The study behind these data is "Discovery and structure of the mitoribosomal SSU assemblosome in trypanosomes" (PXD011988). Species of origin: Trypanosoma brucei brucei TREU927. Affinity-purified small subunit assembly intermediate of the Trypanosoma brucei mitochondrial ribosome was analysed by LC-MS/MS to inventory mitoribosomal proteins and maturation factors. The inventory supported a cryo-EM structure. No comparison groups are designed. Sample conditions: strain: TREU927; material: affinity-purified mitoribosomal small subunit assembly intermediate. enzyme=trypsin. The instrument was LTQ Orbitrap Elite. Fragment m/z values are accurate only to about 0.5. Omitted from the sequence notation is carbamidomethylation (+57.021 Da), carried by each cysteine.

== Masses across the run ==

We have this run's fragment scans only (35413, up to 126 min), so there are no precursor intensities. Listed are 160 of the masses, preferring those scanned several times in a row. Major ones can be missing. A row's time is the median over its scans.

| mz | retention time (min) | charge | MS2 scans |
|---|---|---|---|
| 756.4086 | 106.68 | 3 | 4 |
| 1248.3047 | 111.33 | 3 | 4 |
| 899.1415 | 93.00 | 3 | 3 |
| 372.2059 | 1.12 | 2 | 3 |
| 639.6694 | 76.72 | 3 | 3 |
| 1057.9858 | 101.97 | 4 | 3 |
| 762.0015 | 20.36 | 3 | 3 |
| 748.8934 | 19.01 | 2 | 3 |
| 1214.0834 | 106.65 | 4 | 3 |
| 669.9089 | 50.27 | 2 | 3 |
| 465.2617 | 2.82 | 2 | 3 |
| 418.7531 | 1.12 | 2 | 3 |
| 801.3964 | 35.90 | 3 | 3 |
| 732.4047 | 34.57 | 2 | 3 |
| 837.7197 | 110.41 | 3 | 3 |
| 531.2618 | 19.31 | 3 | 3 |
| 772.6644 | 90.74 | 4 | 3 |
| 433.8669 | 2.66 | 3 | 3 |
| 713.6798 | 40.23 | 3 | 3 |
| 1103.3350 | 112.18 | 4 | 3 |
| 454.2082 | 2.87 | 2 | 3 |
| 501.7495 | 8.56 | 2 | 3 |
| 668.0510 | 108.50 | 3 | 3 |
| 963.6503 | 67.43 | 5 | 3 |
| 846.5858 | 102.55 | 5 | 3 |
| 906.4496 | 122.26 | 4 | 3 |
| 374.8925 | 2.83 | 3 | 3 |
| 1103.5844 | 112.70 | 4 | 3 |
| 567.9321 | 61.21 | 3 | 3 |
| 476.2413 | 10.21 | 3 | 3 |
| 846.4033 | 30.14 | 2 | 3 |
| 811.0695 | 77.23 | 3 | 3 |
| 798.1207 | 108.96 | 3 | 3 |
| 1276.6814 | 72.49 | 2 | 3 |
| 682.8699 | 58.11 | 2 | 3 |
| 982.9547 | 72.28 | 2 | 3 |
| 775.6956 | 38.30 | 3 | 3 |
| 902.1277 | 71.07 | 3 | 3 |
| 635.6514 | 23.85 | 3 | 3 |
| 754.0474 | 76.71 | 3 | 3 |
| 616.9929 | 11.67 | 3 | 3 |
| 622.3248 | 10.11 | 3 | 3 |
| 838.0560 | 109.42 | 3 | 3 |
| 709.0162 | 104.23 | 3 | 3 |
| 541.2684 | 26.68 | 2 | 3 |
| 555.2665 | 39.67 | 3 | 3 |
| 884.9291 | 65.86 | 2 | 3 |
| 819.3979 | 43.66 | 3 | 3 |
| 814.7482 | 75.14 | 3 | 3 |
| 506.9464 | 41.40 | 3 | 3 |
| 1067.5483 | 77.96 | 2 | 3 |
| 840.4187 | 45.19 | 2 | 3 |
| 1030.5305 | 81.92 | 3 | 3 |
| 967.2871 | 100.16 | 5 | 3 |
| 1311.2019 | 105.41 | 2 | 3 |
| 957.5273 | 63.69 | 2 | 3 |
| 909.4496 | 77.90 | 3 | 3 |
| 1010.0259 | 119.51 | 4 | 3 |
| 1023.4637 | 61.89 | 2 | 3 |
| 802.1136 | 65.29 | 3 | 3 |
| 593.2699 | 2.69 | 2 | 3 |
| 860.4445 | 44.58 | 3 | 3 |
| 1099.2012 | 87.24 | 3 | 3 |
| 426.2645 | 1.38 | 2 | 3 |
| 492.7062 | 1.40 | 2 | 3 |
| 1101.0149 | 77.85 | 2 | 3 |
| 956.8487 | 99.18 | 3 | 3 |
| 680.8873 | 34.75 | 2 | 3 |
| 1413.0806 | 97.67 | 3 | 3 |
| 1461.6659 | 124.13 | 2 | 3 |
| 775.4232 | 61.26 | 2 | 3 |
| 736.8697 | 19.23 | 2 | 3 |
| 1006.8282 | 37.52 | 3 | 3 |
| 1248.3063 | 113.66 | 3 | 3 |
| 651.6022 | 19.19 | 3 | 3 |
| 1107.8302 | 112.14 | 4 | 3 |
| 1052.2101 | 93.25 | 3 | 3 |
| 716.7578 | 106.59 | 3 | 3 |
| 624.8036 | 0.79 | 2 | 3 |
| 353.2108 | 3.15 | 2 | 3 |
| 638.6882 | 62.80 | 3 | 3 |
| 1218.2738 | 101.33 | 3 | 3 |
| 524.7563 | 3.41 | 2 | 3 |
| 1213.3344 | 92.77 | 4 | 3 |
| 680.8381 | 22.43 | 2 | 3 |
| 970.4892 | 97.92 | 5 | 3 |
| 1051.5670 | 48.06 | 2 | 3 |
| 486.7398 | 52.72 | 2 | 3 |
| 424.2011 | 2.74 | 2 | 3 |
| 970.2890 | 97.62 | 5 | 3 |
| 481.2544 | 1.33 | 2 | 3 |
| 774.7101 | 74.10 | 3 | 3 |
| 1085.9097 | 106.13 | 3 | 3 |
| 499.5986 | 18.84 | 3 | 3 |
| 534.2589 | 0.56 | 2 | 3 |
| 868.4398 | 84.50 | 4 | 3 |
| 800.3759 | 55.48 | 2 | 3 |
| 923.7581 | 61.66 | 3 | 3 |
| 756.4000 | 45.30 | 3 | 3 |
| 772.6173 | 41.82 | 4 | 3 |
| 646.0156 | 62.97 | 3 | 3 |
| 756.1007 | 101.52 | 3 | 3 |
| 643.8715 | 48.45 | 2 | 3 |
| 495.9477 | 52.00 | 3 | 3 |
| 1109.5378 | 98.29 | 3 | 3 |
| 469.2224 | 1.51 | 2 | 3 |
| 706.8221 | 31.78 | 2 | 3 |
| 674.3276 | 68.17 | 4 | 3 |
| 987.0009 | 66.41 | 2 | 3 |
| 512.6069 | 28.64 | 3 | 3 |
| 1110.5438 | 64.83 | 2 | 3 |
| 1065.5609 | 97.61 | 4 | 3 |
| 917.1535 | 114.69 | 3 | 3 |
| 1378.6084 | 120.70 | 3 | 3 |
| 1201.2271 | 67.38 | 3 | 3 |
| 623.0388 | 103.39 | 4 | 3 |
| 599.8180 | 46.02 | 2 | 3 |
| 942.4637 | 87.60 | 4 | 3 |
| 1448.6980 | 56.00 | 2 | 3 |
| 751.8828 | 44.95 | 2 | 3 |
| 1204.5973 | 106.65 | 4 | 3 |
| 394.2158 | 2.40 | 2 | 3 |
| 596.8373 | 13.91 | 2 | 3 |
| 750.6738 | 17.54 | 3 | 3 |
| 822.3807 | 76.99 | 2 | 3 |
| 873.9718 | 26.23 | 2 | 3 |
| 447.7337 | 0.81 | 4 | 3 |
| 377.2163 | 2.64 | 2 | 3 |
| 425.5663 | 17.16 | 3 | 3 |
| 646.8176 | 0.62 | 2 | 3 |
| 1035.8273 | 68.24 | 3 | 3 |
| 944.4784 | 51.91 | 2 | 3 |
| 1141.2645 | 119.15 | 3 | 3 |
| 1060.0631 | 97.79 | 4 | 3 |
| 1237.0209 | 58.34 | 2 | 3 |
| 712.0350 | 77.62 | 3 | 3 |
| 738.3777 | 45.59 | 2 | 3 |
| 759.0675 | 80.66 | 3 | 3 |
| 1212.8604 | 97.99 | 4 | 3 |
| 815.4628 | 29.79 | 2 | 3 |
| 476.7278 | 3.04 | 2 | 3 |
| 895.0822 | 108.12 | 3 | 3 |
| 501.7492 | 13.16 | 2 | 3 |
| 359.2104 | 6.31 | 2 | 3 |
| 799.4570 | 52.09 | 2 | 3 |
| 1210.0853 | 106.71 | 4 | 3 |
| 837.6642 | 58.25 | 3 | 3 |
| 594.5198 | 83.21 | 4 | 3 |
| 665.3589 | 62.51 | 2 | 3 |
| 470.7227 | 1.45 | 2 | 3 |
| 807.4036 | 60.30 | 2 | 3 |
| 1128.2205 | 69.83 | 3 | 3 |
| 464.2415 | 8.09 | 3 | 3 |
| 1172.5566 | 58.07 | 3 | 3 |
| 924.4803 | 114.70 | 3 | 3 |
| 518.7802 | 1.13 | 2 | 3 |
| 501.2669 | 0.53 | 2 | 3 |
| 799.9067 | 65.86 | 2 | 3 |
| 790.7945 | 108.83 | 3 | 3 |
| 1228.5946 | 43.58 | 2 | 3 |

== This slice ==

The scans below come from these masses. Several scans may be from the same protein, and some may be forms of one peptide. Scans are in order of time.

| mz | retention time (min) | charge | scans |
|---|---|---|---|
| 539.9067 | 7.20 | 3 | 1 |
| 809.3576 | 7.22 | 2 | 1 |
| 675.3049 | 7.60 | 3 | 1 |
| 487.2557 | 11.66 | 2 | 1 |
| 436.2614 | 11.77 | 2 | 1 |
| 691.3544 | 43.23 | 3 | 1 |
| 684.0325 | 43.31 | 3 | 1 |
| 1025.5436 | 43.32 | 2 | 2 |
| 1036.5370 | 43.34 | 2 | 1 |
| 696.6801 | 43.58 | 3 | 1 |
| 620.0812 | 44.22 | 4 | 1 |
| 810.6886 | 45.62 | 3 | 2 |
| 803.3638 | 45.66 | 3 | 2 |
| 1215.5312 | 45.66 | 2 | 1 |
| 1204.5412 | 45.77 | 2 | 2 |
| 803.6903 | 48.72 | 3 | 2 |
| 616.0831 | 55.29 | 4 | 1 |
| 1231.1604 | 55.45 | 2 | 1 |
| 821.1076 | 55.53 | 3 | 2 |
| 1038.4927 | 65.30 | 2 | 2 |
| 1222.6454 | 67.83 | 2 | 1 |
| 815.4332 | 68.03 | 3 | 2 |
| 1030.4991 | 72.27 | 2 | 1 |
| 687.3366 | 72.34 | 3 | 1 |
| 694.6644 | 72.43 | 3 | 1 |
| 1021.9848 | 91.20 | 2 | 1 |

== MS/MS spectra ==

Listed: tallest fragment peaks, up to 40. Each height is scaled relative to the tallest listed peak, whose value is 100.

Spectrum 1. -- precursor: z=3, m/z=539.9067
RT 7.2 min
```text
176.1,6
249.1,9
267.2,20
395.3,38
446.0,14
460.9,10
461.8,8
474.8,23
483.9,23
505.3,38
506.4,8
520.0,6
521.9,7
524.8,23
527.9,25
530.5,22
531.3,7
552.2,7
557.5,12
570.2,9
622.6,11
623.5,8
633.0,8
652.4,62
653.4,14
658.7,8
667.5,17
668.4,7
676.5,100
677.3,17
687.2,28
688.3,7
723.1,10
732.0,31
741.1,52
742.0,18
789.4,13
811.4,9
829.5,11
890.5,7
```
Explained peaks: 505.3 is y4 | 652.4 is y5 +F | 789.4 is y6 +H | 395.3 is y6²⁺ | 890.5 is y7 +T | 446.0 is y7²⁺ | 524.8 is y9²⁺ +SA | 633.0 is y11²⁺ +SE | 676.5 is y12²⁺ +S | 741.1 is y13²⁺ +E | 267.2 is b2 +HE | 570.2 is b5 +SSE | 829.5 is b8 +SAT | 483.9 is b9²⁺ +H | 557.5 is b10²⁺ +F | 622.6 is b11²⁺ +M | 667.5 is y12-H2O²⁺ | 732.0 is y13-H2O²⁺ | 249.1 is b2-H2O | 552.2 is b5-H2O | 474.8 is b9-H2O²⁺ | 506.4 is y4 iso1 | 653.4 is y5 iso1
Sequence: HESSESATHFMAQR
Conf.: 99%
Other possibilities: -
From: Large ribosomal subunit protein mL46 (Tb07.26A24.460, Q57X87)

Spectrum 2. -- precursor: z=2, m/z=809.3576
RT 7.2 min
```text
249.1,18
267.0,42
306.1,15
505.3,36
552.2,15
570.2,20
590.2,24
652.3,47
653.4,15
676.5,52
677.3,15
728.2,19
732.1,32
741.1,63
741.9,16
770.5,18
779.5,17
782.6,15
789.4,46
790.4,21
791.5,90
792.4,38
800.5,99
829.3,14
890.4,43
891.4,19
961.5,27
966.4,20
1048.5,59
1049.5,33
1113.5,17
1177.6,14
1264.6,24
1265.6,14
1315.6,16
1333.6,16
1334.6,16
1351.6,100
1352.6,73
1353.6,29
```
The same neutral mass as scan 1, in a different charge state and at about the same time. Recurring here: that scan's b5, b8, y4, y5, y6, y7, y12²⁺ and y13²⁺.
Explained peaks: 505.3 is y4 | 652.3 is y5 +F | 789.4 is y6 +H | 890.4 is y7 +T | 961.5 is y8 +A | 1048.5 is y9 +S | 1177.6 is y10 +E | 1264.6 is y11 +S | 1351.6 is y12 +S | 676.5 is y12²⁺ | 741.1 is y13²⁺ +E | 267.0 is b2 +HE | 570.2 is b5 +SSE | 728.2 is b7 +SA | 829.3 is b8 +T | 966.4 is b9 +H | 1113.5 is b10 +F | 1315.6 is b12 +MA | 1333.6 is y12-H2O | 1334.6 is y12-NH3 | 249.1 is b2-H2O | 552.2 is b5-H2O | 800.5 is p-H2O²⁺ | 653.4 is y5 iso1 | 790.4 is y6 iso1 | 891.4 is y7 iso1 | 1049.5 is y9 iso1 | 1265.6 is y11 iso1 | 1352.6 is y12 iso1
Sequence: HESSESATHFMAQR
Conf.: 99%
Other possibilities: -
From: Large ribosomal subunit protein mL46 (Tb07.26A24.460, Q57X87)

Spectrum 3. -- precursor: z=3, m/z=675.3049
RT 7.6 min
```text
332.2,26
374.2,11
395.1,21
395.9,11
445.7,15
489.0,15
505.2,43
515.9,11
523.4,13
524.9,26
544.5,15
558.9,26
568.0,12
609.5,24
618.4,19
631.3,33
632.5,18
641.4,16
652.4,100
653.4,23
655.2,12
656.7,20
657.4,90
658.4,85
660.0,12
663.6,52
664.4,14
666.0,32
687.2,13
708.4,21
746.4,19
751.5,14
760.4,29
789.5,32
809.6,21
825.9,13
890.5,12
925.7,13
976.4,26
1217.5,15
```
Compared with scan 2, this peptide measures about 406.19 Da heavier. Shared peaks include scan 2's y4, y5, y6 and y7. Shifted by that mass: scan 2's b5 to 976.4 (b8 here).
Explained peaks: 374.2 is y3 +AQR | 505.2 is y4 +M | 652.4 is y5 +F | 789.5 is y6 +H | 890.5 is y7 +T | 524.9 is y9²⁺ +SA | 809.6 is y14²⁺ | 976.4 is b8 | 489.0 is b8²⁺ | 568.0 is b10²⁺ +SA | 618.4 is b11²⁺ +T | 687.2 is b12²⁺ +H | 825.9 is b14²⁺ +FM | 925.7 is b16²⁺ +AQ | 515.9 is y9-H2O²⁺ | 655.2 is b5-H2O | 523.4 is b9-H2O²⁺ | 558.9 is b10-H2O²⁺ | 609.5 is b11-H2O²⁺ | 751.5 is b13-H2O²⁺ | 760.4 is b6 or b13²⁺ | 653.4 is y5 iso1
Sequence: YSRHESSESATHFMAQR
Conf.: 99%
Other possibilities: -
From: Large ribosomal subunit protein mL46 (Tb07.26A24.460, Q57X87)

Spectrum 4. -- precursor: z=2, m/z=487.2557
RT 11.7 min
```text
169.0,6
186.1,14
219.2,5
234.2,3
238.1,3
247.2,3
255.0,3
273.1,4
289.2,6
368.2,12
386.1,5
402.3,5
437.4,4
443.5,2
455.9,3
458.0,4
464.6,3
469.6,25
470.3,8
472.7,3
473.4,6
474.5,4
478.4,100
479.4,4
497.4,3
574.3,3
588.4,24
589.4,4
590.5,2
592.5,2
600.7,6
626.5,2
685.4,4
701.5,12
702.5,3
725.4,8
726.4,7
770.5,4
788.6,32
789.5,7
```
Explained peaks: 289.2 is y2 +NR | 402.3 is y3 +L | 473.4 is y4 +A | 588.4 is y5 +D | 701.5 is y6 +I | 788.6 is y7 +S | 186.1 is b2 +GQ | 273.1 is b3 +S | 685.4 is b7 | 770.5 is y7-H2O | 169.0 is b2-NH3 | 368.2 is b4-H2O | 478.4 is p-H2O²⁺ | 589.4 is y5 iso1 | 702.5 is y6 iso1 | 789.5 is y7 iso1
Sequence: GQSIDALNR
Conf.: 99%
Other possibilities: -
From: Large ribosomal subunit protein mL46 (Tb07.26A24.460, Q57X87)

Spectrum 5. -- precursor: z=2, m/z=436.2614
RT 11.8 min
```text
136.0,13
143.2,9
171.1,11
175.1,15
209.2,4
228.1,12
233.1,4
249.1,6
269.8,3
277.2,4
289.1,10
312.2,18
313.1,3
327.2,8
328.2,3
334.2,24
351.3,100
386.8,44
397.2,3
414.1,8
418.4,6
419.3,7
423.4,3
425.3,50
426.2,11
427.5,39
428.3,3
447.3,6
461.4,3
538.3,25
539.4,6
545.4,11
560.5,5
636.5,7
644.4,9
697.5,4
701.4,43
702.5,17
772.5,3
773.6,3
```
Explained peaks: 175.1 is y1 +R | 312.2 is y2 +H | 425.3 is y3 +L | 538.3 is y4 +L | 269.8 is y4²⁺ | 701.4 is y5 +Y | 351.3 is y5²⁺ | 772.5 is y6 +A | 386.8 is y6²⁺ | 171.1 is b2 +VA | 334.2 is b3 +Y | 447.3 is b4 +L | 560.5 is b5 +L | 697.5 is b6 +H | 143.2 is a2 | 419.3 is a4 | 427.5 is p-H2O²⁺ | 136.0 is imm(Y) | 426.2 is y3 iso1 | 539.4 is y4 iso1 | 702.5 is y5 iso1
Sequence: VAYLLHR
Conf.: 99%
Other possibilities: -
From: Large ribosomal subunit protein mL46 (Tb07.26A24.460, Q57X87)

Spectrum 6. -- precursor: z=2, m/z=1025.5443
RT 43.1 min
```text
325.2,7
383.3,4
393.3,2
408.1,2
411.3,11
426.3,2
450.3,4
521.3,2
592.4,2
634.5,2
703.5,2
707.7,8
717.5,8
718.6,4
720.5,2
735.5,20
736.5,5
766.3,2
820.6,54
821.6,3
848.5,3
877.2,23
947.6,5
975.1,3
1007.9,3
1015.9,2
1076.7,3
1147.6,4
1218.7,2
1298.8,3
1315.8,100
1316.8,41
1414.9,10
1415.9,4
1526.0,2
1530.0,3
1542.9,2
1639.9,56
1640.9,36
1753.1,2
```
Explained peaks: 450.3 is y4 | 521.3 is y5 +A | 592.4 is y6 +A | 720.5 is y7 +Q | 848.5 is y8 +Q | 947.6 is y9 +V | 1076.7 is y10 +E | 1147.6 is y11 +A | 1218.7 is y12 +A | 1315.8 is y13 +P | 1414.9 is y14 +V | 1542.9 is y15 +Q | 1639.9 is y16 +P | 820.6 is y16²⁺ | 1753.1 is y17 +L | 877.2 is y17²⁺ | 975.1 is y19²⁺ +PV | 411.3 is b4 | 735.5 is b7 +PQV | 1530.0 is b15 | 703.5 is y7-NH3 | 1298.8 is y13-NH3 | 1526.0 is y15-NH3 | 393.3 is b4-H2O | 717.5 is b7-H2O | 383.3 is a4 | 707.7 is a7 | 736.5 is b7 iso1 | 1316.8 is y13 iso1 | 1415.9 is y14 iso1 | 1640.9 is y16 iso1
Sequence: TPVLPQVPAAEVQQAASESK
Conf.: 99%
Other possibilities: -
From: Large ribosomal subunit protein mL46 (Tb07.26A24.460, Q57X87)

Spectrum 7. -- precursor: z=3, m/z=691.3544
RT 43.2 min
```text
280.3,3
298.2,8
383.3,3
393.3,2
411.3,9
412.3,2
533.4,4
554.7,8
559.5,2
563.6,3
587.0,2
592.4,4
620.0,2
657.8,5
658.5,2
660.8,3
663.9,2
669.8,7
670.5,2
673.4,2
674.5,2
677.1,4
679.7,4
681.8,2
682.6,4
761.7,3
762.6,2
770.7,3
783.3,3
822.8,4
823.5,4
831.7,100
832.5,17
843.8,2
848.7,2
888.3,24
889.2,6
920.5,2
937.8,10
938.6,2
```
Explained peaks: 592.4 is y6 | 831.7 is y16²⁺ | 888.3 is y17²⁺ +L | 937.8 is y18²⁺ +V | 298.2 is b3 +TPV | 411.3 is b4 +L | 563.6 is b11²⁺ | 677.1 is b13²⁺ +VQ | 280.3 is b3-H2O | 393.3 is b4-H2O | 383.3 is a4 | 554.7 is b11-H2O²⁺ or b11-NH3²⁺ | 412.3 is b4 iso1
Sequence: TPVLPQVPAAEVQQAASESK with a sodium ion in place of a proton (+21.982 Da); the site is not settled
Conf.: 40%
Other possibilities: -
From: Large ribosomal subunit protein mL46 (Tb07.26A24.460, Q57X87), if the peptide is right

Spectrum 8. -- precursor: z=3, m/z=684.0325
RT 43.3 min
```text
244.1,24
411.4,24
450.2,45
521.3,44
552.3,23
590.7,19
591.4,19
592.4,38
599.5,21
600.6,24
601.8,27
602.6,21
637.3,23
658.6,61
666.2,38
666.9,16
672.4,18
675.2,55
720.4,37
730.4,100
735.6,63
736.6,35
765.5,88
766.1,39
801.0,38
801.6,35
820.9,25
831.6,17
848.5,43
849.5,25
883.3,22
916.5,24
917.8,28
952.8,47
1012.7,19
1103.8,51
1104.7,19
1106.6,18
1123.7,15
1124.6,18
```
The same neutral mass as scan 6, in a different charge state and at about the same time. The peaks in common include that scan's b4, b7, y4, y5, y6, y7, y8 and y16²⁺.
Explained peaks: 450.2 is y4 | 521.3 is y5 +A | 592.4 is y6 +A | 720.4 is y7 +Q | 848.5 is y8 +Q | 658.6 is y13²⁺ | 820.9 is y16²⁺ +PQV | 411.4 is b4 | 735.6 is b7 +PQV | 1103.8 is b11 | 552.3 is b11²⁺ | 666.2 is b13²⁺ +VQ | 730.4 is b14²⁺ +Q | 765.5 is b15²⁺ +A | 801.0 is b16²⁺ +A | 952.8 is b19²⁺ +SES | 917.8 is y18-H2O²⁺ | 736.6 is b7 iso1 | 849.5 is y8 iso1 | 1104.7 is b11 iso1
Sequence: TPVLPQVPAAEVQQAASESK
Conf.: 90%
Other possibilities: -
From: Large ribosomal subunit protein mL46 (Tb07.26A24.460, Q57X87)

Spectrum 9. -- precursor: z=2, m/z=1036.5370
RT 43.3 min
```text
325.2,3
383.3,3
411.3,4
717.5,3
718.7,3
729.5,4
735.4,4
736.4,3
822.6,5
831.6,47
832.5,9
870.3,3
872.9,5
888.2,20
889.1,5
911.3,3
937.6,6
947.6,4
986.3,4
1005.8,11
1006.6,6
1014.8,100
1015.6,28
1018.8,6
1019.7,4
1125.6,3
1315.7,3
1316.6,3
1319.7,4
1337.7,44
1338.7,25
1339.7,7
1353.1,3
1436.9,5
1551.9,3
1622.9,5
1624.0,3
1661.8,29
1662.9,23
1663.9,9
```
Relative to scan 8, this peptide measures about 21.98 Da heavier. Shared peaks include scan 8's b4 and b7. Shifted by that mass, divided by the ion's charge: that scan's b11 to 1125.6, y16²⁺ to 831.6.
Explained peaks: 947.6 is y9 | 1337.7 is y13 | 1436.9 is y14 +V | 1661.8 is y16 +PQ | 831.6 is y16²⁺ | 888.2 is y17²⁺ +L | 937.6 is y18²⁺ +V | 986.3 is y19²⁺ +P | 411.3 is b4 | 735.4 is b7 +PQV | 832.5 is b8 +P | 1125.6 is b11 +AAE[Cation:Na] | 1551.9 is b15 | 1622.9 is b16 +A | 1319.7 is y13-H2O | 822.6 is y16-H2O²⁺ | 717.5 is b7-H2O | 383.3 is a4 | 1338.7 is y13 iso1 | 1624.0 is b16 iso1 | 1662.9 is y16 iso1
Sequence: TPVLPQVPAAEVQQAASESK and a sodium ion in place of a proton (+21.982 Da), position not fixed by the fragments
Conf.: 90%
Other possibilities: -
From: Large ribosomal subunit protein mL46 (Tb07.26A24.460, Q57X87)

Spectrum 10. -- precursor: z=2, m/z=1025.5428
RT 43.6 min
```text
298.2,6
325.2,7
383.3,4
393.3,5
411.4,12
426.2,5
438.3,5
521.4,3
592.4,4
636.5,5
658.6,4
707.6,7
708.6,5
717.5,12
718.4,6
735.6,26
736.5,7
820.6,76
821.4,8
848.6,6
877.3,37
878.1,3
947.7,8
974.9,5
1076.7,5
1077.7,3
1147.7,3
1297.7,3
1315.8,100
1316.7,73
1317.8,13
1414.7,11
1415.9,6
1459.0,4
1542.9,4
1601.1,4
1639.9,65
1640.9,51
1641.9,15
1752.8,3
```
Same precursor as scan 6 and at about the same time. Shared peaks include scan 6's y10, y11, y13, y14, y15, y16, y16²⁺ and y17²⁺.
Explained peaks: 521.4 is y5 | 592.4 is y6 +A | 848.6 is y8 +QQ | 947.7 is y9 +V | 1076.7 is y10 +E | 1147.7 is y11 +A | 1315.8 is y13 +PA | 658.6 is y13²⁺ | 1414.7 is y14 +V | 1542.9 is y15 +Q | 1639.9 is y16 +P | 820.6 is y16²⁺ | 877.3 is y17²⁺ +L | 298.2 is b3 +TPV | 411.4 is b4 +L | 636.5 is b6 +PQ | 735.6 is b7 +V | 1459.0 is b14 | 1601.1 is b16 +AA | 1297.7 is y13-H2O | 393.3 is b4-H2O | 717.5 is b7-H2O | 383.3 is a4 | 707.6 is a7 | 736.5 is b7 iso1 | 1077.7 is y10 iso1 | 1316.7 is y13 iso1 | 1415.9 is y14 iso1 | 1640.9 is y16 iso1
Sequence: TPVLPQVPAAEVQQAASESK
Conf.: 99%
Other possibilities: -
From: Large ribosomal subunit protein mL46 (Tb07.26A24.460, Q57X87)

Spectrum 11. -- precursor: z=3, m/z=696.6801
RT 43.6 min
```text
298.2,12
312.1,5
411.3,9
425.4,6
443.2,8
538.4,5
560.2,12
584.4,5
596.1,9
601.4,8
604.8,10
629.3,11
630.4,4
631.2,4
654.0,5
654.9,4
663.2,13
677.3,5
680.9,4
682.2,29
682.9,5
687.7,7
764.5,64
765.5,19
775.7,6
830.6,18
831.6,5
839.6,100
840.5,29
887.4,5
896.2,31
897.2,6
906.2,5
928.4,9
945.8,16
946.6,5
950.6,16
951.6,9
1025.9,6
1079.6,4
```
Explained peaks: 677.3 is y13²⁺ | 839.6 is y16²⁺ +PQV | 896.2 is y17²⁺ +L | 945.8 is y18²⁺ +V | 298.2 is b3 +TPV | 411.3 is b4 +L | 928.4 is b18²⁺ | 584.4 is y11-H2O²⁺ | 830.6 is y16-H2O²⁺
Sequence: TPVLPQVPAAEVQQAASESK and a calcium ion in place of two protons (+37.947 Da), position not fixed by the fragments
Conf.: 40%
Other possibilities: -
From: Large ribosomal subunit protein mL46 (Tb07.26A24.460, Q57X87), if the peptide is right

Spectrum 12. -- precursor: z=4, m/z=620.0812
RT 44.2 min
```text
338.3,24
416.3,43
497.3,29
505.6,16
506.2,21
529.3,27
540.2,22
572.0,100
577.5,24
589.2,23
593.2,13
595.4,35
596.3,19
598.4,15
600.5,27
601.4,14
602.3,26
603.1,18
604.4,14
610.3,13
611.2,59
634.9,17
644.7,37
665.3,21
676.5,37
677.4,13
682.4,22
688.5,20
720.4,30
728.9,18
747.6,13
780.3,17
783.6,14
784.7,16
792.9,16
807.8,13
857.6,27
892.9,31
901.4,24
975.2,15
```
Explained peaks: 416.3 is y3 +LQR | 529.3 is y4 +L | 676.5 is y5 +F | 901.4 is b16²⁺ | 975.2 is b17²⁺ +F | 747.6 is y6 or y12²⁺ | 677.4 is y5 iso1
Sequence: QPVVKPTPHPLEM[Oxidation]EMAFLLQR
Conf.: 50%
Other possibilities: QPVVKPTPHPLEMEM[Oxidation]AFLLQR 35%
These differ only in where the modification sits.
From: Large ribosomal subunit protein mL46 (Tb07.26A24.460, Q57X87)

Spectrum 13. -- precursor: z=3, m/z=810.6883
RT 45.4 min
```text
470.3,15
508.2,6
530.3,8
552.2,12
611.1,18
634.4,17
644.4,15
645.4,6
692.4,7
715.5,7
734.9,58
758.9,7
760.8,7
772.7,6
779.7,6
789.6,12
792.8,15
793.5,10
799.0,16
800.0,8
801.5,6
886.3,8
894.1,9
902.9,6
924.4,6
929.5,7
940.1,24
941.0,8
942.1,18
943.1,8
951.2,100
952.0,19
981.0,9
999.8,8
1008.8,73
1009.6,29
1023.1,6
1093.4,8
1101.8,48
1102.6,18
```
Explained peaks: nothing assigned
Sequence: no confident match

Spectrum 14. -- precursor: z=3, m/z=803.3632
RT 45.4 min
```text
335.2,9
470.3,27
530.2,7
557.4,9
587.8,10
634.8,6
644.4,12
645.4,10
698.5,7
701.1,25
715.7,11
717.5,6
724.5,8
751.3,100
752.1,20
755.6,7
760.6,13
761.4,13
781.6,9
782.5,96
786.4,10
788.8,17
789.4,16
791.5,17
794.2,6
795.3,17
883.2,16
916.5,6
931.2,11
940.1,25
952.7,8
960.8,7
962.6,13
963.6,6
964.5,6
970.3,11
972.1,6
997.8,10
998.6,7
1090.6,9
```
Explained peaks: 470.3 is y4 | 557.4 is y5 +S | 644.4 is y6 +S | 916.5 is y9 +SNA | 940.1 is y19²⁺ | 997.8 is y20²⁺ +D | 1090.6 is y21²⁺ +W | 530.2 is b4 | 962.6 is b8 | 970.3 is b19²⁺ | 931.2 is y19-H2O²⁺ | 781.6 is b15-H2O²⁺ | 883.2 is b17²⁺ or y18-NH3²⁺ | 963.6 is b8 iso1
Sequence: DLWDPATYGSSNANSNASSPPTR
Conf.: 90%
Other possibilities: -
From: Large ribosomal subunit protein mL46 (Tb07.26A24.460, Q57X87)

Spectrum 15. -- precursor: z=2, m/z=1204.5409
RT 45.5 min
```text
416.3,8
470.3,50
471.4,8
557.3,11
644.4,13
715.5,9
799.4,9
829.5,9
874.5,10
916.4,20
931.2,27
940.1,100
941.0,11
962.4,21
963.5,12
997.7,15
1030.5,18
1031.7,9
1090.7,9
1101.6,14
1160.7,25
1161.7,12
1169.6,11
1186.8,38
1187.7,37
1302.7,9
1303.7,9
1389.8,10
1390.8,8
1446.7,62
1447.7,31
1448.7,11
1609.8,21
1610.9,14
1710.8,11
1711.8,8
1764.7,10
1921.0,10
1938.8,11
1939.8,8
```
Same neutral mass as scan 14, at another charge and at about the same time. Shared peaks include scan 14's b8, y4, y5, y6, y9, y19²⁺, y20²⁺ and y21²⁺.
Explained peaks: 470.3 is y4 | 557.3 is y5 +S | 644.4 is y6 +S | 715.5 is y7 +A | 829.5 is y8 +N | 916.4 is y9 +S | 1030.5 is y10 +N | 1101.6 is y11 +A | 1302.7 is y13 +SN | 1389.8 is y14 +S | 1446.7 is y15 +G | 1609.8 is y16 +Y | 1710.8 is y17 +T | 940.1 is y19²⁺ +PA | 997.7 is y20²⁺ +D | 1090.7 is y21²⁺ +W | 799.4 is b7 | 962.4 is b8 +Y | 1764.7 is b17 | 1938.8 is b19 +SS | 931.2 is y19-H2O²⁺ | 1921.0 is b19-H2O | 471.4 is y4 iso1 | 963.5 is b8 iso1 | 1303.7 is y13 iso1 | 1390.8 is y14 iso1 | 1447.7 is y15 iso1 | 1610.9 is y16 iso1 | 1711.8 is y17 iso1 | 1939.8 is b19 iso1
Sequence: DLWDPATYGSSNANSNASSPPTR
Conf.: 99%
Other possibilities: -
From: Large ribosomal subunit protein mL46 (Tb07.26A24.460, Q57X87)

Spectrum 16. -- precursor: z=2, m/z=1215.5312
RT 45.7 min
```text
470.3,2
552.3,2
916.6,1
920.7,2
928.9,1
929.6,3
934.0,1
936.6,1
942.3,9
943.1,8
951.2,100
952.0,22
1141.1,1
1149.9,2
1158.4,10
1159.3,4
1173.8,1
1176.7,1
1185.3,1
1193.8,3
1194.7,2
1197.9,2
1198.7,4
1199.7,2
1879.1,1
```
Explained peaks: 470.3 is y4 | 916.6 is y9 | 552.3 is b4 | 1198.7 is y12-NH3 | 1199.7 is y12-NH3 iso1
Sequence: DLWDPATYGSSNANSNASSPPTR + a sodium ion in place of a proton (+21.982 Da) (site open)
Conf.: 40%
Other possibilities: -
From: Large ribosomal subunit protein mL46 (Tb07.26A24.460, Q57X87), if the peptide is right

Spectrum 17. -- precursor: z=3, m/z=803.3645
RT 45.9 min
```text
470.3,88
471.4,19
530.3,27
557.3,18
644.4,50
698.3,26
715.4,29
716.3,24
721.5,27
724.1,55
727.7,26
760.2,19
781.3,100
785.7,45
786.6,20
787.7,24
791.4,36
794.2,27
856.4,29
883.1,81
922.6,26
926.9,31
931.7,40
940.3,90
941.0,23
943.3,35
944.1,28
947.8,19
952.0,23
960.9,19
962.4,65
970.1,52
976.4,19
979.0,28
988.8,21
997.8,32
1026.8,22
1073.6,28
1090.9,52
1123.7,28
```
Same precursor as scan 14. Shared peaks include that scan's b8, b19²⁺, y4, y5, y6, y19²⁺, y20²⁺ and y21²⁺.
Explained peaks: 470.3 is y4 | 557.3 is y5 +S | 644.4 is y6 +S | 715.4 is y7 +A | 724.1 is y15²⁺ | 940.3 is y19²⁺ | 997.8 is y20²⁺ +D | 1090.9 is y21²⁺ +W | 530.3 is b4 | 698.3 is b6 +PA | 962.4 is b8 +TY | 883.1 is b17²⁺ | 926.9 is b18²⁺ +S | 970.1 is b19²⁺ +S | 471.4 is y4 iso1
Sequence: DLWDPATYGSSNANSNASSPPTR
Conf.: 90%
Other possibilities: -
From: Large ribosomal subunit protein mL46 (Tb07.26A24.460, Q57X87)

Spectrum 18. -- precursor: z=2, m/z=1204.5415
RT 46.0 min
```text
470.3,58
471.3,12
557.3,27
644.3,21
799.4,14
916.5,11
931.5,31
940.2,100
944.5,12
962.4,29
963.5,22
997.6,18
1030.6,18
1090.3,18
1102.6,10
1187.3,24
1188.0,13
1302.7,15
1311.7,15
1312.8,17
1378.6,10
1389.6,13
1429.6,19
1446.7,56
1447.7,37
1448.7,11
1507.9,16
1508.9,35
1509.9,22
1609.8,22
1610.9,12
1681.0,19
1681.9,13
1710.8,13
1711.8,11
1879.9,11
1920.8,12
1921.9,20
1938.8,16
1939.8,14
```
The same neutral mass as scan 14, at another charge. The peaks in common include scan 14's b8, y4, y5, y6, y9, y19²⁺ and y20²⁺.
Explained peaks: 470.3 is y4 | 557.3 is y5 +S | 644.3 is y6 +S | 916.5 is y9 +SNA | 1030.6 is y10 +N | 1302.7 is y13 +SNA | 1389.6 is y14 +S | 1446.7 is y15 +G | 1609.8 is y16 +Y | 1710.8 is y17 +T | 940.2 is y19²⁺ +PA | 997.6 is y20²⁺ +D | 799.4 is b7 | 962.4 is b8 +Y | 1378.6 is b13 | 1938.8 is b19 | 1429.6 is y15-NH3 | 944.5 is b8-H2O | 1920.8 is b19-H2O | 1921.9 is b19-NH3 | 471.3 is y4 iso1 | 963.5 is b8 iso1 | 1447.7 is y15 iso1 | 1610.9 is y16 iso1 | 1711.8 is y17 iso1 | 1939.8 is b19 iso1
Sequence: DLWDPATYGSSNANSNASSPPTR
Conf.: 99%
Other possibilities: -
From: Large ribosomal subunit protein mL46 (Tb07.26A24.460, Q57X87)

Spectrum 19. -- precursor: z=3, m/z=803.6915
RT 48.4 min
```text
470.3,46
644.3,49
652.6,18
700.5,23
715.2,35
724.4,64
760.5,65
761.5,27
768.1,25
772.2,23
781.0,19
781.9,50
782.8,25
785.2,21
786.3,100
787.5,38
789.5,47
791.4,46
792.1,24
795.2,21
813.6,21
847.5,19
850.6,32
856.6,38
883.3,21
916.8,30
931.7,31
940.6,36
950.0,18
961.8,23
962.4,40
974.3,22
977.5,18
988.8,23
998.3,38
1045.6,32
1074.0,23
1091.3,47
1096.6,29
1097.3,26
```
Explained peaks: 470.3 is y4 | 644.3 is y6 +SS | 652.6 is y13²⁺ | 724.4 is y15²⁺ +GS | 856.6 is y17²⁺ +TY | 940.6 is y19²⁺ +PA | 998.3 is y20²⁺ +D | 1091.3 is y21²⁺ +W | 962.4 is b8 | 781.9 is b15-H2O²⁺
Sequence: DLWDPATYGSSN[Deamidated]ANSNASSPPTR
Conf.: 50%
Other possibilities: DLWDPATYGSSNAN[Deamidated]SNASSPPTR 30%; DLWDPATYGSSNANSN[Deamidated]ASSPPTR 10%
These differ only in where the modification sits.
From: Large ribosomal subunit protein mL46 (Tb07.26A24.460, Q57X87)

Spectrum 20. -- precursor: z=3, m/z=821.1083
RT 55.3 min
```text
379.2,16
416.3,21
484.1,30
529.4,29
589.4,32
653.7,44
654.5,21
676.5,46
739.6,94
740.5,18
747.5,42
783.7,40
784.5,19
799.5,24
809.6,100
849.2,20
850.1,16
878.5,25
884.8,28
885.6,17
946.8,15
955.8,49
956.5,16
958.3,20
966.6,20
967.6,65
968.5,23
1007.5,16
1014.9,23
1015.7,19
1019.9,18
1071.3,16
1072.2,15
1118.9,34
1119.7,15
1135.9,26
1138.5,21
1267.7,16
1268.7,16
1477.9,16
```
Explained peaks: 416.3 is y3 +LQR | 529.4 is y4 +L | 676.5 is y5 +F | 747.5 is y6 +A | 878.5 is y7 +M | 1007.5 is y8 +E | 1138.5 is y9 +M | 1267.7 is y10 +E | 1477.9 is y12 +PL | 739.6 is y12²⁺ | 955.8 is y16²⁺ | 1019.9 is y17²⁺ +K | 1118.9 is y19²⁺ +VV | 946.8 is y16-H2O²⁺ | 966.6 is b9-H2O | 653.7 is b12-H2O²⁺ | 783.7 is b14-H2O²⁺ | 1071.3 is b19-H2O²⁺
Sequence: QPVVKPTPHPLEMEMAFLLQR
Conf.: 99%
Other possibilities: -
From: Large ribosomal subunit protein mL46 (Tb07.26A24.460, Q57X87)

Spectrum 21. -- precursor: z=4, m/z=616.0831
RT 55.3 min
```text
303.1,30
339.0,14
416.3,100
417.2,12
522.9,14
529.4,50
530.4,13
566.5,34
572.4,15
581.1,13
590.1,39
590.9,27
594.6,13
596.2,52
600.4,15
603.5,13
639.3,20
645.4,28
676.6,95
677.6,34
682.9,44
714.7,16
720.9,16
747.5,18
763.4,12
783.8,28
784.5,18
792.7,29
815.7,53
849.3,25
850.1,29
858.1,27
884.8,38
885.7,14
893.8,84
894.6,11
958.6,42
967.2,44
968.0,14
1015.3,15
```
Same neutral mass as scan 20, in a different charge state and at about the same time. Shared peaks include scan 20's y3, y4, y5 and y6.
Explained peaks: 303.1 is y2 +QR | 416.3 is y3 +L | 529.4 is y4 +L | 676.6 is y5 +F | 339.0 is y5²⁺ | 747.5 is y6 +A | 792.7 is b14²⁺ | 858.1 is b15²⁺ +M | 572.4 is b15³⁺ | 893.8 is b16²⁺ +A | 596.2 is b16³⁺ | 967.2 is b17²⁺ +F | 682.9 is b18³⁺ +L | 763.4 is b20³⁺ +LQ | 417.2 is y3 iso1 | 530.4 is y4 iso1 | 677.6 is y5 iso1
Sequence: QPVVKPTPHPLEMEMAFLLQR
Conf.: 90%
Other possibilities: -
From: Large ribosomal subunit protein mL46 (Tb07.26A24.460, Q57X87)

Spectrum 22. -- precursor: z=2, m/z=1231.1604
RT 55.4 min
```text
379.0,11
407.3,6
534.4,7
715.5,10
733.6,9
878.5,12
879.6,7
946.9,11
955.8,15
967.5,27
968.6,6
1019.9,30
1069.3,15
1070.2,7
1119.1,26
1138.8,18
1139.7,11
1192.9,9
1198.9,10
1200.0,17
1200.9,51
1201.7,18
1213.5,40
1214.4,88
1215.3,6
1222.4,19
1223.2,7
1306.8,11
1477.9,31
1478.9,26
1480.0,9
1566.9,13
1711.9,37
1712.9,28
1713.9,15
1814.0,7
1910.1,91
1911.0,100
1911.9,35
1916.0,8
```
The same neutral mass as scan 20, in a different charge state and at about the same time. The peaks in common include scan 20's y7, y9, y12, y16²⁺ and y17²⁺.
Explained peaks: 878.5 is y7 | 1138.8 is y9 +ME | 1477.9 is y12 +PLE | 1711.9 is y14 +PH | 1910.1 is y16 +PT | 955.8 is y16²⁺ | 1019.9 is y17²⁺ +K | 1069.3 is y18²⁺ +V | 407.3 is b4-NH3 | 534.4 is b5-H2O | 733.6 is b7-NH3 | 967.5 is b9-NH3 | 1306.8 is b12-NH3 | 1566.9 is b14-NH3 | 1916.0 is b17-NH3 | 1222.4 is p-H2O²⁺ | 879.6 is y7 iso1 | 968.6 is b9-NH3 iso1 | 1139.7 is y9 iso1 | 1478.9 is y12 iso1 | 1712.9 is y14 iso1 | 1911.0 is y16 iso1
Sequence: QPVVKPTPHPLEMEMAFLLQR
Conf.: 90%
Other possibilities: -
From: Large ribosomal subunit protein mL46 (Tb07.26A24.460, Q57X87)

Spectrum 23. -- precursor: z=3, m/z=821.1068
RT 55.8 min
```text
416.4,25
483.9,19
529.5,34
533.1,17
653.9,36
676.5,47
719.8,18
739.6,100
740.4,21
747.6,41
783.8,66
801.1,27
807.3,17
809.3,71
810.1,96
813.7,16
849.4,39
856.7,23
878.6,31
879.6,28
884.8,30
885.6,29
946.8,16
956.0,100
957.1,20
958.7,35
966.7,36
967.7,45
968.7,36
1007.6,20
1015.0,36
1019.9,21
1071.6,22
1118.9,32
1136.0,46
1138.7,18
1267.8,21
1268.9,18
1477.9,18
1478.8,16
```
The same precursor as scan 20. Shared peaks include scan 20's y8, y9, y10, y12, y12²⁺, y16²⁺, y17²⁺ and y19²⁺.
Explained peaks: 416.4 is y3 +LQR | 529.5 is y4 +L | 676.5 is y5 +F | 747.6 is y6 +A | 878.6 is y7 +M | 1007.6 is y8 +E | 1138.7 is y9 +M | 1267.8 is y10 +E | 1477.9 is y12 +PL | 739.6 is y12²⁺ | 856.7 is y14²⁺ +PH | 956.0 is y16²⁺ +PT | 1019.9 is y17²⁺ +K | 1118.9 is y19²⁺ +VV | 966.7 is b9-H2O | 483.9 is b9-H2O²⁺ | 884.8 is b16-H2O²⁺ | 1268.9 is y10 iso1 | 1478.8 is y12 iso1
Sequence: QPVVKPTPHPLEMEMAFLLQR
Conf.: 99%
Other possibilities: -
From: Large ribosomal subunit protein mL46 (Tb07.26A24.460, Q57X87)

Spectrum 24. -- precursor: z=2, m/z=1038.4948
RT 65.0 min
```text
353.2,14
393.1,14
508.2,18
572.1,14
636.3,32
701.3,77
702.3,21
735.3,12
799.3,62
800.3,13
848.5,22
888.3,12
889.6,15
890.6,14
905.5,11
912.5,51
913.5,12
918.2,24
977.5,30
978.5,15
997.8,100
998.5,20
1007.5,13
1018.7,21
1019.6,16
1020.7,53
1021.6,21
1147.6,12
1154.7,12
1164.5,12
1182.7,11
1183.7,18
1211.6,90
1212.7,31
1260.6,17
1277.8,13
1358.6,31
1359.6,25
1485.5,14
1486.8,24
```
Explained peaks: 393.1 is y3 +AM[Oxidation]R | 508.2 is y4 +D | 636.3 is y5 +Q | 799.3 is y6 +Y | 912.5 is y7 +L | 1154.7 is y9 +LE | 1211.6 is y10 +G | 1358.6 is y11 +F | 918.2 is y15²⁺ | 1164.5 is b10 | 1277.8 is b11 +L | 353.2 is b3-NH3 | 701.3 is b6-NH3 | 848.5 is b7-NH3 | 905.5 is b8-NH3 | 1147.6 is b10-NH3 | 1260.6 is b11-NH3 | 1007.5 is a9 | 702.3 is b6-NH3 iso1 | 800.3 is y6 iso1 | 913.5 is y7 iso1 | 1212.7 is y10 iso1 | 1359.6 is y11 iso1
Sequence: QIQSNFFGLELYQDAM[Oxidation]R
Conf.: 99%
Other possibilities: -
From: Large ribosomal subunit protein mL46 (Tb07.26A24.460, Q57X87)

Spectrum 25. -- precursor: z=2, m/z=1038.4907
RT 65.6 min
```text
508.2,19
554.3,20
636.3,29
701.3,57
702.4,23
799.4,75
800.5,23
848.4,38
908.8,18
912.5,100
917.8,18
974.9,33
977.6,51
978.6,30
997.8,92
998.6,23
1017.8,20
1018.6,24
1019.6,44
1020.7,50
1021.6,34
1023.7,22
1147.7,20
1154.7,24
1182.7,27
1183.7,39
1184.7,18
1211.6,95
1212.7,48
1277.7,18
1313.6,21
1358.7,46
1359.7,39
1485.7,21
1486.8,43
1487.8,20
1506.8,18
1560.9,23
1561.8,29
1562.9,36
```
The same precursor as scan 24. Recurring here: scan 24's b11, y4, y5, y6, y7, y9, y10 and y11.
Explained peaks: 508.2 is y4 | 636.3 is y5 +Q | 799.4 is y6 +Y | 912.5 is y7 +L | 1154.7 is y9 +LE | 1211.6 is y10 +G | 1358.7 is y11 +F | 974.9 is y16²⁺ | 1277.7 is b11 | 554.3 is b5-NH3 | 701.3 is b6-NH3 | 848.4 is b7-NH3 | 1018.6 is b9-NH3 | 702.4 is b6-NH3 iso1 | 800.5 is y6 iso1 | 1212.7 is y10 iso1 | 1359.7 is y11 iso1
Sequence: QIQSNFFGLELYQDAM[Oxidation]R
Conf.: 99%
Other possibilities: -
From: Large ribosomal subunit protein mL46 (Tb07.26A24.460, Q57X87)

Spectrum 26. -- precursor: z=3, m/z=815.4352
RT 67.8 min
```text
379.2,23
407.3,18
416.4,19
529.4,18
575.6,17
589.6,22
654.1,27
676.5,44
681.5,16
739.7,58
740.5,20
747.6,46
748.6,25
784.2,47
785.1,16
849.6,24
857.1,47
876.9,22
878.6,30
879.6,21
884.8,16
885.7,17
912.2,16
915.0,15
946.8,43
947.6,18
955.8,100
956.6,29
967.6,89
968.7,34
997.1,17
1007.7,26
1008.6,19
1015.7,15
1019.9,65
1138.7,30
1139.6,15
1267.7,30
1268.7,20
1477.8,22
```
Compared with scan 23, this peptide measures about 17.01 Da lighter. Shared peaks include that scan's y7, y8, y9, y10, y12, y12²⁺, y16²⁺ and y17²⁺.
Explained peaks: 416.4 is y3 +LQR | 529.4 is y4 +L | 676.5 is y5 +F | 747.6 is y6 +A | 878.6 is y7 +M | 1007.7 is y8 +E | 1138.7 is y9 +M | 1267.7 is y10 +E | 1477.8 is y12 +PL | 739.7 is y12²⁺ | 955.8 is y16²⁺ | 1019.9 is y17²⁺ +K | 407.3 is b4 | 967.6 is b9 | 589.6 is b11²⁺ +PL | 654.1 is b12²⁺ +E | 784.2 is b14²⁺ +ME | 849.6 is b15²⁺ +M | 884.8 is b16²⁺ +A | 748.6 is y6 iso1 | 879.6 is y7 iso1 | 968.7 is b9 iso1 | 1008.6 is y8 iso1 | 1139.6 is y9 iso1 | 1268.7 is y10 iso1
Sequence: [Gln->pyro-Glu]-QPVVKPTPHPLEMEMAFLLQR
Conf.: 99%
Other possibilities: -
From: Large ribosomal subunit protein mL46 (Tb07.26A24.460, Q57X87)

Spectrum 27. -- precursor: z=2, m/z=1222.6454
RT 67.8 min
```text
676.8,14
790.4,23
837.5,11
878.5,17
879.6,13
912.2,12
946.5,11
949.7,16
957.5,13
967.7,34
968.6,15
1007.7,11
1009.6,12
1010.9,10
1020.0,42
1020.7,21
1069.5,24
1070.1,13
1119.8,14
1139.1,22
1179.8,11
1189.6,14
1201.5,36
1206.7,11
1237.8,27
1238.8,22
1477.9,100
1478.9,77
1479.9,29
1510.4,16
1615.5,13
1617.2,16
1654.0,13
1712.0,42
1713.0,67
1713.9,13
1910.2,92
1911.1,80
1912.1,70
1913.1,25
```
The same neutral mass as scan 26, at another charge and at about the same time. The peaks in common include that scan's b9, y5, y7, y8, y12 and y17²⁺.
Explained peaks: 676.8 is y5 | 878.5 is y7 +MA | 1007.7 is y8 +E | 1477.9 is y12 | 1712.0 is y14 +PH | 1910.2 is y16 +PT | 1020.0 is y17²⁺ +K | 1069.5 is y18²⁺ +V | 967.7 is b9 | 949.7 is b9-H2O | 968.6 is b9 iso1 | 1478.9 is y12 iso1 | 1911.1 is y16 iso1
Sequence: [Gln->pyro-Glu]-QPVVKPTPHPLEMEMAFLLQR
Conf.: 90%
Other possibilities: -
From: Large ribosomal subunit protein mL46 (Tb07.26A24.460, Q57X87)

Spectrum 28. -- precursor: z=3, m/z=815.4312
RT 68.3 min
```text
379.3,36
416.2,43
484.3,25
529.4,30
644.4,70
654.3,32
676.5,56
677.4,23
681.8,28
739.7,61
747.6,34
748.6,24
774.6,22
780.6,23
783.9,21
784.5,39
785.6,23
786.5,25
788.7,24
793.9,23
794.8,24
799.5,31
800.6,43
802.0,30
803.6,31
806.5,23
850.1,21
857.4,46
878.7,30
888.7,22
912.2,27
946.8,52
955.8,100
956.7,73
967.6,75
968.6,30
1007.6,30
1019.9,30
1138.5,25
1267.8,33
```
Same neutral mass as scan 27, in a different charge state and at about the same time. Shared peaks include scan 27's b9, y5, y7, y8 and y17²⁺.
Explained peaks: 416.2 is y3 +LQR | 529.4 is y4 +L | 676.5 is y5 +F | 747.6 is y6 +A | 878.7 is y7 +M | 1007.6 is y8 +E | 1138.5 is y9 +M | 1267.8 is y10 +E | 739.7 is y12²⁺ +PL | 955.8 is y16²⁺ | 1019.9 is y17²⁺ +K | 967.6 is b9 | 484.3 is b9²⁺ | 654.3 is b12²⁺ +PLE | 783.9 is b14²⁺ +ME | 677.4 is y5 iso1 | 968.6 is b9 iso1
Sequence: [Gln->pyro-Glu]-QPVVKPTPHPLEMEMAFLLQR
Conf.: 99%
Other possibilities: -
From: Large ribosomal subunit protein mL46 (Tb07.26A24.460, Q57X87)

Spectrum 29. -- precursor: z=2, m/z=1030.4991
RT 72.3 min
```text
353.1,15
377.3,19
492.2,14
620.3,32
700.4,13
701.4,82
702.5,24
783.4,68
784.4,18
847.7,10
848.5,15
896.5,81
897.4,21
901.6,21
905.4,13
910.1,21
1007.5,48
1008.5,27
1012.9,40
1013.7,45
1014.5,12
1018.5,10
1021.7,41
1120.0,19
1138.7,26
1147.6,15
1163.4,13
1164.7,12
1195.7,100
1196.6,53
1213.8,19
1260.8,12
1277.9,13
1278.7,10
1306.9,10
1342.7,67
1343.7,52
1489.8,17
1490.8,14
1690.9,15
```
Relative to scan 25, the neutral mass is about 15.98 Da lighter. Shared peaks include that scan's b11. Moved by the same mass: scan 25's y4 to 492.2, y5 to 620.3, y6 to 783.4, y7 to 896.5, y9 to 1138.7.
Explained peaks: 377.3 is y3 +AMR | 492.2 is y4 +D | 620.3 is y5 +Q | 783.4 is y6 +Y | 896.5 is y7 +L | 1138.7 is y9 +LE | 1195.7 is y10 +G | 1342.7 is y11 +F | 1489.8 is y12 +F | 1690.9 is y14 +SN | 910.1 is y15²⁺ +Q | 1164.7 is b10 | 1277.9 is b11 +L | 353.1 is b3-NH3 | 700.4 is b6-H2O | 701.4 is b6-NH3 | 848.5 is b7-NH3 | 905.4 is b8-NH3 | 1018.5 is b9-NH3 | 1147.6 is b10-NH3 | 1260.8 is b11-NH3 | 1021.7 is p-H2O²⁺ | 702.5 is b6-NH3 iso1 | 784.4 is y6 iso1 | 897.4 is y7 iso1 | 1196.6 is y10 iso1 | 1278.7 is b11 iso1 | 1343.7 is y11 iso1 | 1490.8 is y12 iso1
Sequence: QIQSNFFGLELYQDAMR
Conf.: 99%
Other possibilities: -
From: Large ribosomal subunit protein mL46 (Tb07.26A24.460, Q57X87)

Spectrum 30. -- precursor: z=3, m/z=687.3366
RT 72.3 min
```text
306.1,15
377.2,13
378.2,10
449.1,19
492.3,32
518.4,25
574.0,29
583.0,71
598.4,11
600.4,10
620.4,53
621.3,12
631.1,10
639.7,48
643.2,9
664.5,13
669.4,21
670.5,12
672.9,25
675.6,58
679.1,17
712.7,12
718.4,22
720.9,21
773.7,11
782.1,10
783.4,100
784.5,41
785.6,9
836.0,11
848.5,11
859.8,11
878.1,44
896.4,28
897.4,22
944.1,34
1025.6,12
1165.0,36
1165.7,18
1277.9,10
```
The same neutral mass as scan 29, at another charge and at about the same time. Shared peaks include that scan's y3, y4, y5, y6 and y7.
Explained peaks: 306.1 is y2 +MR | 377.2 is y3 +A | 492.3 is y4 +D | 620.4 is y5 +Q | 783.4 is y6 +Y | 896.4 is y7 +L | 1025.6 is y8 +E | 598.4 is y10²⁺ +GL | 718.4 is b6 | 518.4 is b9²⁺ +FGL | 583.0 is b10²⁺ +E | 639.7 is b11²⁺ +L | 720.9 is b12²⁺ +Y | 878.1 is b15²⁺ +QDA | 574.0 is b10-H2O²⁺ | 621.3 is y5 iso1 | 784.5 is y6 iso1
Sequence: QIQSNFFGLELYQDAMR
Conf.: 99%
Other possibilities: -
From: Large ribosomal subunit protein mL46 (Tb07.26A24.460, Q57X87)

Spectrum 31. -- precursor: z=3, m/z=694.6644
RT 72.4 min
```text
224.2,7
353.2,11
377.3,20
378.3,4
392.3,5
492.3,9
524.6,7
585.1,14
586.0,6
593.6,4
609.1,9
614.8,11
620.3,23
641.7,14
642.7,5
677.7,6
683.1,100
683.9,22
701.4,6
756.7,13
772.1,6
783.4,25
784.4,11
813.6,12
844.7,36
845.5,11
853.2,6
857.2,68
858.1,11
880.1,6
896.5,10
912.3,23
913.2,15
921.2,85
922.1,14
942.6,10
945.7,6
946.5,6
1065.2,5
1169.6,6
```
Compared with scan 30, the neutral mass is about 21.98 Da heavier. Recurring here: scan 30's y3, y4, y5, y6 and y7.
Explained peaks: 377.3 is y3 +AMR | 492.3 is y4 +D | 620.3 is y5 +Q | 783.4 is y6 +Y | 392.3 is y6²⁺ | 896.5 is y7 +L | 524.6 is y8²⁺ +E[Cation:Na] | 683.1 is y11²⁺ +FGL | 756.7 is y12²⁺ +F | 813.6 is y13²⁺ +N | 857.2 is y14²⁺ +S | 921.2 is y15²⁺ +Q | 224.2 is b2-H2O | 353.2 is b3-NH3 | 701.4 is b6-NH3 | 1169.6 is b10-NH3 | 585.1 is b10-H2O²⁺ | 844.7 is b14-H2O²⁺ | 880.1 is b15-H2O²⁺ | 945.7 is b16-H2O²⁺ | 378.3 is y3 iso1 | 784.4 is y6 iso1
Sequence: QIQSNFFGLELYQDAMR + a sodium ion in place of a proton (+21.982 Da) (site open)
Conf.: 90%
Other possibilities: -
From: Large ribosomal subunit protein mL46 (Tb07.26A24.460, Q57X87)

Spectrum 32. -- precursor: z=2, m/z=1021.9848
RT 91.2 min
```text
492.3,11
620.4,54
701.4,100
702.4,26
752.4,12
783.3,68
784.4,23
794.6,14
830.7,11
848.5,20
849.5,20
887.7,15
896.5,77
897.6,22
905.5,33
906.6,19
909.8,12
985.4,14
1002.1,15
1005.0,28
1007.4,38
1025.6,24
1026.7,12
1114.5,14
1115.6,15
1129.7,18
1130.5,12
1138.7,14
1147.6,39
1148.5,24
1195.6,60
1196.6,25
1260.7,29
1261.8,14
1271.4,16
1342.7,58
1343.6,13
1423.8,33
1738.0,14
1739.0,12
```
Relative to scan 29, this peptide measures about 17.03 Da lighter. Shared peaks include that scan's y4, y5, y6, y7, y9, y10 and y11. Moved by the same mass: scan 29's b10 to 1147.6, b11 to 1260.7.
Explained peaks: 492.3 is y4 | 620.4 is y5 +Q | 783.3 is y6 +Y | 896.5 is y7 +L | 1025.6 is y8 +E | 1138.7 is y9 +L | 1195.6 is y10 +G | 1342.7 is y11 +F | 701.4 is b6 | 848.5 is b7 +F | 905.5 is b8 +G | 1147.6 is b10 +LE | 1260.7 is b11 +L | 1423.8 is b12 +Y | 1738.0 is b15 +QDA | 1129.7 is b10-H2O | 702.4 is b6 iso1 | 784.4 is y6 iso1 | 897.6 is y7 iso1 | 906.6 is b8 iso1 | 1026.7 is y8 iso1 | 1148.5 is b10 iso1 | 1196.6 is y10 iso1 | 1261.8 is b11 iso1 | 1343.6 is y11 iso1 | 1739.0 is b15 iso1
Sequence: [Gln->pyro-Glu]-QIQSNFFGLELYQDAMR
Conf.: 99%
Other possibilities: -
From: Large ribosomal subunit protein mL46 (Tb07.26A24.460, Q57X87)

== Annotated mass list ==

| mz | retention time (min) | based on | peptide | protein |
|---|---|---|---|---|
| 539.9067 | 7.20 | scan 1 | HESSESATHFMAQR | Tb07.26A24.460 |
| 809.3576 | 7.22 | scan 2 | HESSESATHFMAQR | Tb07.26A24.460 |
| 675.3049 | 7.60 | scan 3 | YSRHESSESATHFMAQR | Tb07.26A24.460 |
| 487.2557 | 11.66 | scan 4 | GQSIDALNR | Tb07.26A24.460 |
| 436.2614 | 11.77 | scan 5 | VAYLLHR | Tb07.26A24.460 |
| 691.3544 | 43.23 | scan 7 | TPVLPQVPAAEVQQAASESK and a sodium ion in place of a proton (+21.982 Da), position not fixed by the fragments (only a guess) | Tb07.26A24.460, if the peptide is right |
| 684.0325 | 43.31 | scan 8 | TPVLPQVPAAEVQQAASESK | Tb07.26A24.460 |
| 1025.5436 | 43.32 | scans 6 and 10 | TPVLPQVPAAEVQQAASESK | Tb07.26A24.460 |
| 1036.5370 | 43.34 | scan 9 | TPVLPQVPAAEVQQAASESK plus a sodium ion in place of a proton (+21.982 Da), site not determined | Tb07.26A24.460 |
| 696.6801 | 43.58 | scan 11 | TPVLPQVPAAEVQQAASESK, carrying a calcium ion in place of two protons (+37.947 Da) at an undetermined site (only a guess) | Tb07.26A24.460, if the peptide is right |
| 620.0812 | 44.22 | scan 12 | QPVVKPTPHPLEM[Oxidation]EMAFLLQR (site uncertain) | Tb07.26A24.460 |
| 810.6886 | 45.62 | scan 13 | unknown | - |
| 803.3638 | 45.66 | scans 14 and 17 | DLWDPATYGSSNANSNASSPPTR | Tb07.26A24.460 |
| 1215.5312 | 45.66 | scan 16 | DLWDPATYGSSNANSNASSPPTR with a sodium ion in place of a proton (+21.982 Da); the site is not settled (only a guess) | Tb07.26A24.460, if the peptide is right |
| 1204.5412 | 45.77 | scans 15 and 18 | DLWDPATYGSSNANSNASSPPTR | Tb07.26A24.460 |
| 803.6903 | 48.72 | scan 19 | DLWDPATYGSSN[Deamidated]ANSNASSPPTR (site uncertain) | Tb07.26A24.460 |
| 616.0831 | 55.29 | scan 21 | QPVVKPTPHPLEMEMAFLLQR | Tb07.26A24.460 |
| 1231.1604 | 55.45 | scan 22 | QPVVKPTPHPLEMEMAFLLQR | Tb07.26A24.460 |
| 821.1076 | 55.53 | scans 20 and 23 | QPVVKPTPHPLEMEMAFLLQR | Tb07.26A24.460 |
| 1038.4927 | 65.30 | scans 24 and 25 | QIQSNFFGLELYQDAM[Oxidation]R | Tb07.26A24.460 |
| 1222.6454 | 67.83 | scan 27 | [Gln->pyro-Glu]-QPVVKPTPHPLEMEMAFLLQR | Tb07.26A24.460 |
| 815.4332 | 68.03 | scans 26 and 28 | [Gln->pyro-Glu]-QPVVKPTPHPLEMEMAFLLQR | Tb07.26A24.460 |
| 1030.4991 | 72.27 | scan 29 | QIQSNFFGLELYQDAMR | Tb07.26A24.460 |
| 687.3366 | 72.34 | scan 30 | QIQSNFFGLELYQDAMR | Tb07.26A24.460 |
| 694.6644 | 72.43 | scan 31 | QIQSNFFGLELYQDAMR with a sodium ion in place of a proton (+21.982 Da) (unlocalised) | Tb07.26A24.460 |
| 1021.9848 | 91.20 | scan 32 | [Gln->pyro-Glu]-QIQSNFFGLELYQDAMR | Tb07.26A24.460 |

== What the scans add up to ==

- Scans 1, 2, 3, 4, 5, 6, 8, 9, 10, 12, 14, 15, 17, 18, 19, 20, 21, 22, 23, 24, 25, 26, 27, 28, 29, 30, 31 and 32: 8 peptides of Large ribosomal subunit protein mL46 (Tb07.26A24.460, Q57X87). These scans cover residues 25-44, 47-74, 79-104, 109-125 and 141-163 of its 296 residues. Scans 7, 11 and 16 may belong here too.